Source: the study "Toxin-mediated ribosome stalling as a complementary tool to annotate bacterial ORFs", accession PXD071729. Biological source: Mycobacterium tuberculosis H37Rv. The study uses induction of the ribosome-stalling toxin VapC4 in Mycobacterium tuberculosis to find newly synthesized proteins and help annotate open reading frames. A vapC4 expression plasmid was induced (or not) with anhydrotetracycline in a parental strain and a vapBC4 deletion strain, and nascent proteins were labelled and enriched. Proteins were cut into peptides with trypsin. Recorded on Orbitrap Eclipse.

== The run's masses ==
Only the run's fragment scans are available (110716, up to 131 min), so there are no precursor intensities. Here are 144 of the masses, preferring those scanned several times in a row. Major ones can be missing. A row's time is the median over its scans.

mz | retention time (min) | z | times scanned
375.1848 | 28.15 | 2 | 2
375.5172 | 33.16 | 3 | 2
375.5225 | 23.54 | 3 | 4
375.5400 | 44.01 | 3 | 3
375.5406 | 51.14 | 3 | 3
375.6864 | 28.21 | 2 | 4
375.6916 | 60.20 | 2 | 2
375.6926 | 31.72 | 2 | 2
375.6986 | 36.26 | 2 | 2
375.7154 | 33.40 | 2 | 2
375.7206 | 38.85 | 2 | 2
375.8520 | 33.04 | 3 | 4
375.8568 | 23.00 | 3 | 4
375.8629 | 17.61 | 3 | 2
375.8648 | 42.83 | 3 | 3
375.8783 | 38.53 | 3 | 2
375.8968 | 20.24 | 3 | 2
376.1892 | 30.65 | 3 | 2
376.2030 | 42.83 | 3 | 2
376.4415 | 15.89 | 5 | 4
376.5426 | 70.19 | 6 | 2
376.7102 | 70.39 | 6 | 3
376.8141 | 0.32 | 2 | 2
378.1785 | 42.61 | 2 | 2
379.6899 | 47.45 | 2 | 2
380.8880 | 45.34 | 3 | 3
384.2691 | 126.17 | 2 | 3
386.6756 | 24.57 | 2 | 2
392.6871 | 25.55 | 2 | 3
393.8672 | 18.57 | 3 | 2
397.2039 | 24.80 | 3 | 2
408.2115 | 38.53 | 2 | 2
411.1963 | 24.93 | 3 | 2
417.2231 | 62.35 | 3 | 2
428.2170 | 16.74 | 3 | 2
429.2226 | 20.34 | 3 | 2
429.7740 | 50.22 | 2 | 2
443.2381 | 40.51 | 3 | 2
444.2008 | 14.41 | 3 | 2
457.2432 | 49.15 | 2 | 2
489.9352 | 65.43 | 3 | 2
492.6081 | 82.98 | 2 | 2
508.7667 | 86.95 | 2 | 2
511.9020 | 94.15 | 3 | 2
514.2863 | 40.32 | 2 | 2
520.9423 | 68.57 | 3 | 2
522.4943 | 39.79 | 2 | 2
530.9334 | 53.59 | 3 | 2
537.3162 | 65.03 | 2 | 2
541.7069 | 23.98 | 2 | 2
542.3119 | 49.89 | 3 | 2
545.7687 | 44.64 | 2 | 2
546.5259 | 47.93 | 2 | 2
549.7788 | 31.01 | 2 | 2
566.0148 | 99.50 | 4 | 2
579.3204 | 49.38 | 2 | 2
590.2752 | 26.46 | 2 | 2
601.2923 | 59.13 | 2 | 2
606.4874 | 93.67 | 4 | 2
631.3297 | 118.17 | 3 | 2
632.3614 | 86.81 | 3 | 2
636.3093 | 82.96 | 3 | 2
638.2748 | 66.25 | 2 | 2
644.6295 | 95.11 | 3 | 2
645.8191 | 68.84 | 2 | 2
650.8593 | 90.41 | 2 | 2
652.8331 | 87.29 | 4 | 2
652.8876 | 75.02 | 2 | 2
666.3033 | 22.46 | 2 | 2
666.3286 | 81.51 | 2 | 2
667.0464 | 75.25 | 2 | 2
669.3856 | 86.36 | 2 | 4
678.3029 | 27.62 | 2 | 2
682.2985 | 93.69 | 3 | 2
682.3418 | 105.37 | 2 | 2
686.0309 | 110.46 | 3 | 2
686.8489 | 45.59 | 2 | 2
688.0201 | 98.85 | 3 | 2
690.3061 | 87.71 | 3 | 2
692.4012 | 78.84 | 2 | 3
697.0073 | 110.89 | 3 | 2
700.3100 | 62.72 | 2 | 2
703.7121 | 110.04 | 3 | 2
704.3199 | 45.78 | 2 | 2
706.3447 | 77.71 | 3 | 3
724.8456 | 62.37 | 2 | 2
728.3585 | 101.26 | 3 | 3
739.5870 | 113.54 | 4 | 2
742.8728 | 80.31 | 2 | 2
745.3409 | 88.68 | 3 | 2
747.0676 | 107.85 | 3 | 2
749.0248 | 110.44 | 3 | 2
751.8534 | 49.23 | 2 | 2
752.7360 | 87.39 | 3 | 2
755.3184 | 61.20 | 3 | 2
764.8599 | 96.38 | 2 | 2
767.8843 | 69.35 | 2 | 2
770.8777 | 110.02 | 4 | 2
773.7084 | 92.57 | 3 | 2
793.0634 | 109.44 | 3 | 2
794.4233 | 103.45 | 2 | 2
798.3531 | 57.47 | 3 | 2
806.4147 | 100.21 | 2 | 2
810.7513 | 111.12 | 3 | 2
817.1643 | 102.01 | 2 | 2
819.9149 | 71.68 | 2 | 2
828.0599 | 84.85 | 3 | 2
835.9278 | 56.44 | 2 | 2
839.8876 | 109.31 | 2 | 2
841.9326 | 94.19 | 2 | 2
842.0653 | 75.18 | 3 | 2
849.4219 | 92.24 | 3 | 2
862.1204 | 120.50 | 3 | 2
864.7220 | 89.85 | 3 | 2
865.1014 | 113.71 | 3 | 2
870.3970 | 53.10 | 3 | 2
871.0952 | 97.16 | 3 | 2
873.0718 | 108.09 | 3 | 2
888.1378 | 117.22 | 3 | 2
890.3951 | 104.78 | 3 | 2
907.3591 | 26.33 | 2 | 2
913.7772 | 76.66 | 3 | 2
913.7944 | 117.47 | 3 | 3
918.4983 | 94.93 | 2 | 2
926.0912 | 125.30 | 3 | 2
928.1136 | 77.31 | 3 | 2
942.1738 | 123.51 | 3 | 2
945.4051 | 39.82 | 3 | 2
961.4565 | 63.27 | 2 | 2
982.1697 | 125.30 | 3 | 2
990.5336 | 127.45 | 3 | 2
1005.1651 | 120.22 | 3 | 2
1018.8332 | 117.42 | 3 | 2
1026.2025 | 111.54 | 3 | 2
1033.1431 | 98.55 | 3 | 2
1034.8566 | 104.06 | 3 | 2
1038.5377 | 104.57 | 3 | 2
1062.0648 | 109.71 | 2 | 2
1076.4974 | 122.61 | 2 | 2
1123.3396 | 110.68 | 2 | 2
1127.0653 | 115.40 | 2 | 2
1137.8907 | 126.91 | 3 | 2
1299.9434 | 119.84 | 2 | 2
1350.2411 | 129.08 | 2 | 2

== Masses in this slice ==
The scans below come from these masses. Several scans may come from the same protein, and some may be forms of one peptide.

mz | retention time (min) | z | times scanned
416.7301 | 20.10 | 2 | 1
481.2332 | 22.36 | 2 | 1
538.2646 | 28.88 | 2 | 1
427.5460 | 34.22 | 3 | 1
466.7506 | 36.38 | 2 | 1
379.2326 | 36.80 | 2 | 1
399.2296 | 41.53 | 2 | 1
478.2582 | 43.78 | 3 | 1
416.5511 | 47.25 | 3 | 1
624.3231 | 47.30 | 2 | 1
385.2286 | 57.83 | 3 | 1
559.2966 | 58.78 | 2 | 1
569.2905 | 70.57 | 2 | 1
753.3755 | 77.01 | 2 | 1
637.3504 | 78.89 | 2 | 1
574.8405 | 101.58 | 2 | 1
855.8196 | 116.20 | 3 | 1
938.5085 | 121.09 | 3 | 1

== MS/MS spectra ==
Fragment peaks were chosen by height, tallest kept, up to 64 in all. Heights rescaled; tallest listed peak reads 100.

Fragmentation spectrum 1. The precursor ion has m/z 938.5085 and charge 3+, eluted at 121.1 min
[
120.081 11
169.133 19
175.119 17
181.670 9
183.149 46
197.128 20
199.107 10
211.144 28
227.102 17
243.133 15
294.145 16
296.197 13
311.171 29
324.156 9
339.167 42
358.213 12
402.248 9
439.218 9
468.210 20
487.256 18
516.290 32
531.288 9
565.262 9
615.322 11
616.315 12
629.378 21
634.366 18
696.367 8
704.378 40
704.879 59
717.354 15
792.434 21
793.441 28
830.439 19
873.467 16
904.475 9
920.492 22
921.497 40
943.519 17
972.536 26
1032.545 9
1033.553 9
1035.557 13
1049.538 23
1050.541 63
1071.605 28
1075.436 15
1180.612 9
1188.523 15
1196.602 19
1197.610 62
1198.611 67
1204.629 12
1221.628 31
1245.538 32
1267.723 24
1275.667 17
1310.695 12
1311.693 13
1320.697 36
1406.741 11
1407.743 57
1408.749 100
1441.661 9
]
Identified fragments: y8 = 873.467, y9 = 972.536, y10 = 1071.605, y12 = 1267.723, y12^2 = 634.366, b9 = 1035.557, b11 = 1221.628, b12 = 1320.697, b17^2 = 921.497, b6-H2O = 696.367
Peptide call: VSVWELLHAADVPEPVVVDEAVQLAK - fairly confident, 90%
Protein: Transcription antitermination protein NusB (nusB, P9WIV1)

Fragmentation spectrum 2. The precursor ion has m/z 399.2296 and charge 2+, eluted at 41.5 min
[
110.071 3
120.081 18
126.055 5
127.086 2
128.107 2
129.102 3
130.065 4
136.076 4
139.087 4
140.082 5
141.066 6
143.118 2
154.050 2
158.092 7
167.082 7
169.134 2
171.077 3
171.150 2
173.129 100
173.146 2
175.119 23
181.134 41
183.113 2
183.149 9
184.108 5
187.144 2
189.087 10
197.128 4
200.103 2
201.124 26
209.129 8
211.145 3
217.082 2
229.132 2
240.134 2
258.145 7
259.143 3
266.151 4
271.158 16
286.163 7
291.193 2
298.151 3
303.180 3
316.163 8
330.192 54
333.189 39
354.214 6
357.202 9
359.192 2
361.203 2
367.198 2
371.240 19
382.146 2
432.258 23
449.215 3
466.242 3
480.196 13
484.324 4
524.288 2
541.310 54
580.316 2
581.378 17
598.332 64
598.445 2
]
Identified fragments: y1 = 175.119, y3 = 371.240, y4 = 484.324, y5 = 581.378, y5^2 = 291.193, b2 = 217.082, y1-NH3 = 158.092, y3-NH3 = 354.214, a2 = 189.087
Peptide call: SEPLPVR - fairly confident, 85%; or something unlisted - doubtful, 15%
Protein: Putative envelope-preserving system protein Rv2743c (Rv2743c, I6YA50)

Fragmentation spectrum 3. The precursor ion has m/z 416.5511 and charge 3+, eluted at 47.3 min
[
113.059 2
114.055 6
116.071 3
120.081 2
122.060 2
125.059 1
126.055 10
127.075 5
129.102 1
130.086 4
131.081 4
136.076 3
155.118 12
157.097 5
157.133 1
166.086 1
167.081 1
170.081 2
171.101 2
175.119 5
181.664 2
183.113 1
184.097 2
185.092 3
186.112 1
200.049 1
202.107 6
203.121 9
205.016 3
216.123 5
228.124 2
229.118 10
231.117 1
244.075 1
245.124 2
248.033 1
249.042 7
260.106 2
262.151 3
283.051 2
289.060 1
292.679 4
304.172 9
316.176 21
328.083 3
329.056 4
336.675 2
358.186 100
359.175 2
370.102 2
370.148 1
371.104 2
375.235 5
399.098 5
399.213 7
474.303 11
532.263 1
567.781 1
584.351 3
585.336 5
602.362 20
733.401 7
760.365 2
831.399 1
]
Identified fragments: y1 = 175.119, y5^2 = 336.675, y8^2 = 532.263, y9^2 = 567.781, b6-NH3^2 = 358.186, a2 = 157.133, immonium Y = 136.076
Peptide call: LAYLDRPDER - fairly confident, 90%
Protein: Glutamate synthase [NADPH] large chain (gltB, P96218)
Likely also present: VMQVLSR [z=2] - b2 = 231.117, y2 = 262.151, b3 = 359.175, y3 = 375.235, y4 = 474.303, y5 = 602.362, y6 = 733.401

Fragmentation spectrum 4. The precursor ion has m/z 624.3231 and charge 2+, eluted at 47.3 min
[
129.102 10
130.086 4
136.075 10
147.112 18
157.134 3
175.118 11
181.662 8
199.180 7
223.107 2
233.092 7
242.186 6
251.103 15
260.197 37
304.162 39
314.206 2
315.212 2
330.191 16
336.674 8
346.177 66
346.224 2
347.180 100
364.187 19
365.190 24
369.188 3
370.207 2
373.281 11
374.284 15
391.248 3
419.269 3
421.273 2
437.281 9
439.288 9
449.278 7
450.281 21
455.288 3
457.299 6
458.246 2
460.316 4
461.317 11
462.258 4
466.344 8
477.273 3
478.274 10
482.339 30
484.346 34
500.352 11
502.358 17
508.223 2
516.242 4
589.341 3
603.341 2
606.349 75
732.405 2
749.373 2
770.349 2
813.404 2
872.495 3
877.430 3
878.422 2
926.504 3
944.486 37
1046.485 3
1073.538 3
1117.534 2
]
Identified fragments: y1 = 175.118, y2 = 304.162, y4 = 516.242, y5^2 = 336.674, b6 = 732.405, b8 = 944.486, b9 = 1073.538, y6-NH3 = 770.349, y8-NH3 = 1046.485, y9-NH3 = 1117.534, a2 = 157.134, immonium Y = 136.075
Peptide call: LAYLDRPDER - fairly confident, 90%
Protein: Glutamate synthase [NADPH] large chain (gltB, P96218)

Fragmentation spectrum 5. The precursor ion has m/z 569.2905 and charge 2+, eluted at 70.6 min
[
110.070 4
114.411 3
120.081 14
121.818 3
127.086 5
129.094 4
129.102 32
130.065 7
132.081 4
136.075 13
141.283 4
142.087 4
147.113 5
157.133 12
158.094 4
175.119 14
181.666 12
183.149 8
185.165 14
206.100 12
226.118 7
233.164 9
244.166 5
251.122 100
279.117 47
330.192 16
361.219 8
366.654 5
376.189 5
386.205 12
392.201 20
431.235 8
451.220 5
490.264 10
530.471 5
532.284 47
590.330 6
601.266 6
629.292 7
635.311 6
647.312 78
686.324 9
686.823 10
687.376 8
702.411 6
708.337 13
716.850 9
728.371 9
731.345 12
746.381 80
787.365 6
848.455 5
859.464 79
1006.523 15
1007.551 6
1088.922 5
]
Identified fragments: y1 = 175.119, y4 = 431.235, y5 = 532.284, y6 = 647.312, y7 = 746.381, y8 = 859.464, b2 = 279.117, b3 = 392.201, y1-NH3 = 158.094, y7-H2O = 728.371, a2 = 251.122, immonium F = 120.081
Peptide call: MFLVDTAQGR - confident, 99%
Protein: Glutamate synthase [NADPH] large chain (gltB, P96218)

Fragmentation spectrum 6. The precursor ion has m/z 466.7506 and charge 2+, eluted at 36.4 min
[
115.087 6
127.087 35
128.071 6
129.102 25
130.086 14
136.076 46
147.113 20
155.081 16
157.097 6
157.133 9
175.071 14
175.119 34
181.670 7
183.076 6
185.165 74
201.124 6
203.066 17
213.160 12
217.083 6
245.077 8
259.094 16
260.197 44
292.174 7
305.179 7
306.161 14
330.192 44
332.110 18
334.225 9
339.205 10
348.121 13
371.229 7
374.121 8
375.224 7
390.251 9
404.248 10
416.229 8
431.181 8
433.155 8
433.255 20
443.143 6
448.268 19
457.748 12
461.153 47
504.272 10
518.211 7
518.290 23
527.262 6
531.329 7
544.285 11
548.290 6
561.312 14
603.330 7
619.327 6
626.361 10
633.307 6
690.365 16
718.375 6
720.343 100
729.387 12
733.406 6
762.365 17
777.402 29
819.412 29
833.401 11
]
Identified fragments: y1 = 147.113, y2 = 260.197, y4 = 518.290, y5 = 633.307, y6 = 720.343, y7 = 819.412, b2 = 213.160, y1-H2O = 129.102, y1-NH3 = 130.086, y3-H2O = 371.229, a2 = 185.165, parent-H2O^2 = 457.748, internal-SDE = 332.110, internal-DEE = 374.121, internal-VSDE = 431.181, internal-SDEE = 461.153
Peptide call: IVSDEEIK - confident, 99%
Protein: Glutamate synthase [NADPH] large chain (gltB, P96218)

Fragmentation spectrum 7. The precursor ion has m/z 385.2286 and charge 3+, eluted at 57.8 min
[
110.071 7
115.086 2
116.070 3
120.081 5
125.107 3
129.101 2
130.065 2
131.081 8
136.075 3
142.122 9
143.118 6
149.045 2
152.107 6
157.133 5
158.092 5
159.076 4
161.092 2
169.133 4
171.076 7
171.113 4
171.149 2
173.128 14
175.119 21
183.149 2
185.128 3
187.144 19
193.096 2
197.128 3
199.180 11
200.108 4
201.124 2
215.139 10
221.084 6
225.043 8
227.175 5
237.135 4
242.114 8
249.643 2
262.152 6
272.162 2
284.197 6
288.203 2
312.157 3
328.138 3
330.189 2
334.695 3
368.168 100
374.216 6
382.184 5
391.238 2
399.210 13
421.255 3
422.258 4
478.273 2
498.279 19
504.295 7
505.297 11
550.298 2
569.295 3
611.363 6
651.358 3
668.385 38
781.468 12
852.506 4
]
Identified fragments: y1 = 175.119, y2 = 262.152, y3 = 399.210, y3^2 = 200.108, y4 = 498.279, y4^2 = 249.643, y5 = 611.363, y6 = 668.385, y6^2 = 334.695, y7 = 781.468, y7^2 = 391.238, y8 = 852.506, b2 = 215.139, y1-NH3 = 158.092, y3-NH3 = 382.184, y6-NH3 = 651.358, b2-H2O = 197.128, a2 = 187.144, internal-SAL = 272.162, internal-LGI = 284.197, immonium H = 110.071
Peptide call: LTSALGIVHSR - confident, 99%
Protein: Glutamate synthase [NADPH] large chain (gltB, P96218)

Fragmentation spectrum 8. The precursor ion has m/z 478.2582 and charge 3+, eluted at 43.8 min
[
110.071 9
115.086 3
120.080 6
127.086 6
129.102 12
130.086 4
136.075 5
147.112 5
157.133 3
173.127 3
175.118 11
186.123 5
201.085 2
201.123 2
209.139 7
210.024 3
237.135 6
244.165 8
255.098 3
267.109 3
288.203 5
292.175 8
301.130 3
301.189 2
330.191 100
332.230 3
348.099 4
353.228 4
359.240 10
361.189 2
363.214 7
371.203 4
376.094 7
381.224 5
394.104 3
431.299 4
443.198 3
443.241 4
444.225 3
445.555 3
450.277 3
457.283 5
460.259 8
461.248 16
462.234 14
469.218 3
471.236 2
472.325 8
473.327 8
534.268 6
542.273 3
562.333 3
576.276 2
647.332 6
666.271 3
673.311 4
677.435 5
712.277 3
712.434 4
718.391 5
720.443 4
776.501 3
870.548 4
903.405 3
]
Identified fragments: no assignments
Peptide call: no confident match

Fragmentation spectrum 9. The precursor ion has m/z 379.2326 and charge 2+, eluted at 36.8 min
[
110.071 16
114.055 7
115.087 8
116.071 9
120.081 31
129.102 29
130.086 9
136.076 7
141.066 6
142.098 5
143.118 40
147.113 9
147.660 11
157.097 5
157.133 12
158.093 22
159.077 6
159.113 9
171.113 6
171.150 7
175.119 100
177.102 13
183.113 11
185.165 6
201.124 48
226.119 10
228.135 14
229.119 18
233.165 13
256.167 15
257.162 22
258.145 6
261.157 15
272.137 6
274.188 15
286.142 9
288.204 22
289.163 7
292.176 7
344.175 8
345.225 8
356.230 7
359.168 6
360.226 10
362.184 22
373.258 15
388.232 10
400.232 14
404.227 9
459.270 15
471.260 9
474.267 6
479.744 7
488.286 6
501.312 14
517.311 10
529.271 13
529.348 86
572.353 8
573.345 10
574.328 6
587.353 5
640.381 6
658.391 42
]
Identified fragments: y1 = 175.119, y2 = 274.188, y3 = 373.258, y5 = 529.348, y6 = 658.391, b2 = 229.119, b3 = 286.142, y1-NH3 = 158.093, y2-NH3 = 257.162, y3-NH3 = 356.230, y6-H2O = 640.381, a2 = 201.124, a3 = 258.145, internal-GV-CO = 129.102, internal-GV = 157.097, internal-GVV = 256.167
Peptide call: VEGVVVR - confident, 99%
Protein: Riboflavin biosynthesis protein (ribF, I6X5C9)

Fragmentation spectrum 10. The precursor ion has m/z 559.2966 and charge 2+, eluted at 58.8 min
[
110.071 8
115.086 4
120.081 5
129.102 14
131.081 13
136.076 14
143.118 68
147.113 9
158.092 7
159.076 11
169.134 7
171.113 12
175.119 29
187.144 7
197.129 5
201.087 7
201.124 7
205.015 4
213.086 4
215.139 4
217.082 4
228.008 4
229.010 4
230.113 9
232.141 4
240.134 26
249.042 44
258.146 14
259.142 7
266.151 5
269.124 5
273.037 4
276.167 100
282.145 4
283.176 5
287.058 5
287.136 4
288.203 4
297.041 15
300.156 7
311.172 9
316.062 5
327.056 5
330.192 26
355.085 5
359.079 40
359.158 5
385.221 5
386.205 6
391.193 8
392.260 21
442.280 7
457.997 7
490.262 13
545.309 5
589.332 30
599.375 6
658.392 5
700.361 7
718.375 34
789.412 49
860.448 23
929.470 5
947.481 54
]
Identified fragments: y1 = 175.119, y2 = 276.167, y3 = 391.193, y4 = 490.262, y5 = 589.332, y6 = 718.375, y7 = 789.412, y8 = 860.448, y9 = 947.481, b2 = 171.113, b3 = 258.146, y1-NH3 = 158.092, y2-NH3 = 259.142, y6-H2O = 700.361, y7-H2O^2 = 386.205, y9-H2O = 929.470, b3-H2O = 240.134, b4-H2O = 311.172, a2 = 143.118, internal-SA-CO = 131.081, internal-SA = 159.076, internal-AE = 201.087, internal-IS = 201.124, internal-DT = 217.082, internal-SAA = 230.113, internal-AEV-H2O = 282.145, internal-AEV = 300.156, internal-SAAE = 359.158
Peptide call: GISAAEVVDTR - confident, 99%
Protein: Transcription antitermination protein NusB (nusB, P9WIV1)

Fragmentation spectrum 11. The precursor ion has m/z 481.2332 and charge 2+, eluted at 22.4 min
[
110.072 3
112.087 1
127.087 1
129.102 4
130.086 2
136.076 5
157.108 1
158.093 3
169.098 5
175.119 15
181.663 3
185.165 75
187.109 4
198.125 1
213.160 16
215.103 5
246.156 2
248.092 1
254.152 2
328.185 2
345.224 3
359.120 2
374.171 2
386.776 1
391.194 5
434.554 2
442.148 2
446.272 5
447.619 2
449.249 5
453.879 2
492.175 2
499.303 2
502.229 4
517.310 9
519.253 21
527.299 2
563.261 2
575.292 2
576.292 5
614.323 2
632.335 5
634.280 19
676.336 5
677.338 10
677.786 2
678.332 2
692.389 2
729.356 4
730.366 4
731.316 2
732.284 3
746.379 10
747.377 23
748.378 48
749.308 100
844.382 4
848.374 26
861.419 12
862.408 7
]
Identified fragments: y1 = 175.119, y3 = 391.194, y4 = 519.253, y5 = 634.280, y6 = 749.308, y7 = 848.374, b2 = 213.160, b3 = 328.185, y1-H2O = 157.108, y1-NH3 = 158.093, y3-NH3 = 374.171, y4-NH3 = 502.229, y6-NH3 = 732.284, a2 = 185.165, internal-DDQ = 359.120, immonium R-NH3 = 112.087
Peptide call: LVDDQSER - confident, 99%
Protein: Glutamate synthase [NADPH] large chain (gltB, P96218)
Likely also present: VDNDATVAR [z=2] - b2 = 215.103, y2 = 246.156, y3 = 345.224, y4 = 446.272, y5 = 517.310, y6 = 632.335, y7 = 746.379

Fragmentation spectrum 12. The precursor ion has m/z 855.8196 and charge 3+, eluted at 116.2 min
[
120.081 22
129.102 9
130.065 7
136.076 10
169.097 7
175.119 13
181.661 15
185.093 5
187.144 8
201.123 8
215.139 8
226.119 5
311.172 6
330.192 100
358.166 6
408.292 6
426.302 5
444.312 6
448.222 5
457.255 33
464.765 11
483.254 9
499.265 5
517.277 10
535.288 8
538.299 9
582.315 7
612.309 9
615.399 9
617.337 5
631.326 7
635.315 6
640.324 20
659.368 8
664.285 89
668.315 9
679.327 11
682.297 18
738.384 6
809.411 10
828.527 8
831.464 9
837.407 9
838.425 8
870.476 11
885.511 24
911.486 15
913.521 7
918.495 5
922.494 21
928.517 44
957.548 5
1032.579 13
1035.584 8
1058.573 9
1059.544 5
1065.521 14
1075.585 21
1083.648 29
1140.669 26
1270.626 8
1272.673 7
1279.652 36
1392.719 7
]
Identified fragments: y1 = 175.119, y8 = 828.527, y11 = 1083.648, y12 = 1140.669, b4-H2O = 311.172, a2 = 129.102
Peptide call: GVTAQAATLAAGVEAIGPSAASVAVILR at M+1 - tentative, 55%; or something unlisted - tentative, 45%
Protein: Possible conserved transmembrane protein (Rv0200, O53651), if the peptide is right

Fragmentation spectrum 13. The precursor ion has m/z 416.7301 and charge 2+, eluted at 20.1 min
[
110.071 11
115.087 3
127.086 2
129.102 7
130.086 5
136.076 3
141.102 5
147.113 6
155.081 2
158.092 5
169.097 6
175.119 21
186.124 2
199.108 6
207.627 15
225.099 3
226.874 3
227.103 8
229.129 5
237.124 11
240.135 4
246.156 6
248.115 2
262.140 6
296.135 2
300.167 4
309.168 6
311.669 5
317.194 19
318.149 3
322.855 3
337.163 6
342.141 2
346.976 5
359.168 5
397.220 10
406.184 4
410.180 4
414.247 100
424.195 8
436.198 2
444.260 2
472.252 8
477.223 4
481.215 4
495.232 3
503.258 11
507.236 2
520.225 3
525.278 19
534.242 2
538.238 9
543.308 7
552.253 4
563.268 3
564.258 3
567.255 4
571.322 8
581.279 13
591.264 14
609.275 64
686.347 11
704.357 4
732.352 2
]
Identified fragments: y1 = 147.113, y2 = 262.140, b3 = 359.168, b4 = 472.252, b5 = 571.322, b6 = 686.347, y1-H2O = 129.102, y1-NH3 = 130.086, b3-NH3 = 342.141, a4 = 444.260
Peptide call: SRDIVDK - fairly confident, 90%
Protein: Glutamate synthase [NADPH] large chain (gltB, P96218)
Likely also present: AGAHSAGGPEPAAR [z=3] - y1 = 175.119, y2 = 246.156, y3 = 317.194, b4 = 337.163, y4 = 414.247, b5 = 424.195, b6 = 495.232, b7 = 552.253, b8 = 609.275

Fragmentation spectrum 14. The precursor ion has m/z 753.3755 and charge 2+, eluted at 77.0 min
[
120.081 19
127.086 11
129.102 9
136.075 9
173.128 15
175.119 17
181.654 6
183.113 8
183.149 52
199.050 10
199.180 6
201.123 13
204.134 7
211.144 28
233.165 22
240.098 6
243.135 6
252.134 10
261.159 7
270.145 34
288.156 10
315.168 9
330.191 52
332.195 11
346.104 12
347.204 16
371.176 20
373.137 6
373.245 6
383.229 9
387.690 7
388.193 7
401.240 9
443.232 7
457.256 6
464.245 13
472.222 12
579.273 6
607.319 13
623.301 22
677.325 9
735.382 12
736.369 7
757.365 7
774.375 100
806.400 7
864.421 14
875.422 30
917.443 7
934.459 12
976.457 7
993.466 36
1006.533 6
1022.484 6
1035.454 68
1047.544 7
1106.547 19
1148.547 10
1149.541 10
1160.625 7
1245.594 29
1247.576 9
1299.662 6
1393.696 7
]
Identified fragments: y1 = 175.119, y3 = 347.204, y7 = 677.325, y8 = 774.375, y8^2 = 387.690, y9 = 875.422, y10 = 1035.454, y11 = 1148.547, y12 = 1245.594, y12^2 = 623.301, b2 = 261.159, a2 = 233.165, internal-PIC(cam) = 371.176, internal-PIC(cam)T = 472.222, immonium F = 120.081, y8^2 M+1 = 388.193, y11 M+1 = 1149.541
Peptide call: LFPIC(cam)TPGASDTAR - confident, 99%
Protein: Glutamate synthase [NADPH] large chain (gltB, P96218)

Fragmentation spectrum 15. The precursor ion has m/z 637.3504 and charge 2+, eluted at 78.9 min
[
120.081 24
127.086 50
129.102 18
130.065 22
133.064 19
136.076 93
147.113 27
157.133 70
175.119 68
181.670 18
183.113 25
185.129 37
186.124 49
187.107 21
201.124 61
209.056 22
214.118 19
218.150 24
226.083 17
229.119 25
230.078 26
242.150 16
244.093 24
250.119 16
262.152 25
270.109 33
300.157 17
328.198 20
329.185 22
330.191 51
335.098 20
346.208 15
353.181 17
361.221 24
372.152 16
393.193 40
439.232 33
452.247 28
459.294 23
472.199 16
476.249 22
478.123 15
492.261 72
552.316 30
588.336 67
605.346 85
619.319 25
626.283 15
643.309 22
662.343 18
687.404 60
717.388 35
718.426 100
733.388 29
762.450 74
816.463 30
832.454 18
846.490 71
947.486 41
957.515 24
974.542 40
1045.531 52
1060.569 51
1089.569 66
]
Identified fragments: y1 = 175.119, y2 = 262.152, y3 = 393.193, y4 = 492.261, y5 = 605.346, y6 = 718.426, y7 = 846.490, y8 = 974.542, y9 = 1089.569, b2 = 185.129, b3 = 300.157, y8-NH3 = 957.515, a2 = 157.133, internal-DQQ = 372.152
Peptide call: ALDQQLIVMSR - confident, 99%
Protein: Glutamate synthase [NADPH] large chain (gltB, P96218)

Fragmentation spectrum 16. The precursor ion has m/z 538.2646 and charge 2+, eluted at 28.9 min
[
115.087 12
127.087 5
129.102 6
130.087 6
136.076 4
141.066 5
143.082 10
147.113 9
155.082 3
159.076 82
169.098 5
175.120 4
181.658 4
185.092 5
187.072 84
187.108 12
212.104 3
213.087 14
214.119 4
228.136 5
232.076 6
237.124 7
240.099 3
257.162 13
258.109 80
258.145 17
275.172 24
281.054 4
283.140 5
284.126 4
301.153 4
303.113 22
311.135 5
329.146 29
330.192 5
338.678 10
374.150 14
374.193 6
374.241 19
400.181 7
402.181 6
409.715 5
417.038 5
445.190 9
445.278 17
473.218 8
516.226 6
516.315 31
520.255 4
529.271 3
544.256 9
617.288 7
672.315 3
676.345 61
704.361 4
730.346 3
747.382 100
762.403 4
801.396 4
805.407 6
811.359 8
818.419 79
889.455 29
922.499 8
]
Identified fragments: y1 = 147.113, y2 = 275.172, y3 = 374.241, y4 = 445.278, y5 = 516.315, y6 = 676.345, y6^2 = 338.678, y7 = 747.382, y7^2 = 374.193, y8 = 818.419, y8^2 = 409.715, y9 = 889.455, b2 = 187.072, b3 = 258.109, b4 = 329.146, b5 = 400.181, y1-H2O = 129.102, y1-NH3 = 130.087, y2-H2O = 257.162, y2-NH3 = 258.145, y8-NH3 = 801.396, b3-H2O = 240.099, b4-H2O = 311.135, a2 = 159.076, a4 = 301.153, internal-AA-CO = 115.087, internal-AA = 143.082, internal-AAA = 214.119, internal-VQ = 228.136, internal-AC(cam) = 232.076, internal-AAC(cam) = 303.113, internal-AAAC(cam) = 374.150, internal-C(cam)AAV = 402.181
Peptide call: DAAAAC(cam)AAVQK - confident, 99%
Protein: Glutamate synthase [NADPH] large chain (gltB, P96218)

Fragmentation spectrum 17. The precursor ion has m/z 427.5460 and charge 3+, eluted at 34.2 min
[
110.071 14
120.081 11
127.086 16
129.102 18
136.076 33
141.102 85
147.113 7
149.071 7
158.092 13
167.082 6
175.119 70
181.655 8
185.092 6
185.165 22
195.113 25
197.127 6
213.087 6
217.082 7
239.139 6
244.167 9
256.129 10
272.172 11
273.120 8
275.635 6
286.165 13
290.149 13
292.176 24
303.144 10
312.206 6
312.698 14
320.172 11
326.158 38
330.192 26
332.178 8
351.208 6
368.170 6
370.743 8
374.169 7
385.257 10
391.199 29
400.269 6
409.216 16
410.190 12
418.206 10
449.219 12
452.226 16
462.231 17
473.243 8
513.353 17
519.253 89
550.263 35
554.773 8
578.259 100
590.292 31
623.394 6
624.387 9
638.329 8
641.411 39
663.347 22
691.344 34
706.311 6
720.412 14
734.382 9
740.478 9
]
Identified fragments: y1 = 175.119, y2 = 290.149, y3 = 391.199, y4 = 462.231, y5 = 519.253, y6 = 590.292, b2 = 320.172, b3 = 449.219, b4 = 578.259, b5 = 691.344, y1-NH3 = 158.092, y2-NH3 = 273.120, y3-NH3 = 374.169, b2-NH3 = 303.144, a2 = 292.176, a4 = 550.263, a5 = 663.347, internal-TD = 217.082, immonium Y = 136.076
Peptide call: YREELAGATDR - confident, 99%
Protein: Putative envelope-preserving system protein Rv2743c (Rv2743c, I6YA50)

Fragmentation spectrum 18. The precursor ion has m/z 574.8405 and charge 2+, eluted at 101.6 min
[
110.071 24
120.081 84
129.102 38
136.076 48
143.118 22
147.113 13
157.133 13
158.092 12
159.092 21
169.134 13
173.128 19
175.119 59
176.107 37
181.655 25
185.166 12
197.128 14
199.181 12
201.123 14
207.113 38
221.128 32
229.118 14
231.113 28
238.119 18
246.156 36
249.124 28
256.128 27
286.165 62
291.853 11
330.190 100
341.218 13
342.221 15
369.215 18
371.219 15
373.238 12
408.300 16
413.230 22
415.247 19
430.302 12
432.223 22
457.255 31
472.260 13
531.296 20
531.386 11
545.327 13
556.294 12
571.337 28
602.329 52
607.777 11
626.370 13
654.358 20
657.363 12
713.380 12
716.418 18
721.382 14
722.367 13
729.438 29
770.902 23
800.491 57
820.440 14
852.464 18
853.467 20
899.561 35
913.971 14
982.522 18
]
Identified fragments: no assignments
Peptide call: no confident match

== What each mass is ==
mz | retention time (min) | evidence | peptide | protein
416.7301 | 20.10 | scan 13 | SRDIVDK | gltB
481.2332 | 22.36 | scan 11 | LVDDQSER | gltB
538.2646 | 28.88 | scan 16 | DAAAAC(cam)AAVQK | gltB
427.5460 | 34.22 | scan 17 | YREELAGATDR | Rv2743c
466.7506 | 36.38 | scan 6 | IVSDEEIK | gltB
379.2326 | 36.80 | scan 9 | VEGVVVR | ribF
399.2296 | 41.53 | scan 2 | SEPLPVR | Rv2743c
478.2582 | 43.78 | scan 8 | unknown | -
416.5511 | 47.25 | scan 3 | LAYLDRPDER | gltB
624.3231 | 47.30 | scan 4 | LAYLDRPDER | gltB
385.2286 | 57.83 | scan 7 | LTSALGIVHSR | gltB
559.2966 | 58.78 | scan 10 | GISAAEVVDTR | nusB
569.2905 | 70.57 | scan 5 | MFLVDTAQGR | gltB
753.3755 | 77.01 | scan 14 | LFPIC(cam)TPGASDTAR | gltB
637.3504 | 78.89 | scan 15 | ALDQQLIVMSR | gltB
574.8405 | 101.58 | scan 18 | unknown | -
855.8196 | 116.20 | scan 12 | GVTAQAATLAAGVEAIGPSAASVAVILR at M+1 (uncertain) | Possible conserved transmembrane protein (O53651), if the peptide is right
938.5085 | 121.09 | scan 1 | VSVWELLHAADVPEPVVVDEAVQLAK | nusB

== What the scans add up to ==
- Scans 1 and 10: 2 peptides of Transcription antitermination protein NusB (nusB, P9WIV1). These scans cover residues 28-38 and 95-120 of its 156 residues.
- Scans 2 and 17: 2 peptides of Putative envelope-preserving system protein Rv2743c (Rv2743c, I6YA50). These scans cover residues 107-113 and 243-253 of its 270 residues.
- Scans 3, 4, 5, 6, 7, 11, 13, 14, 15 and 16: 9 peptides of Glutamate synthase [NADPH] large chain (gltB, P96218). These scans cover residues 31-37, 99-109, 218-228, 283-296, 410-427, 790-799, 847-854 and 1247-1257 of its 1527 residues.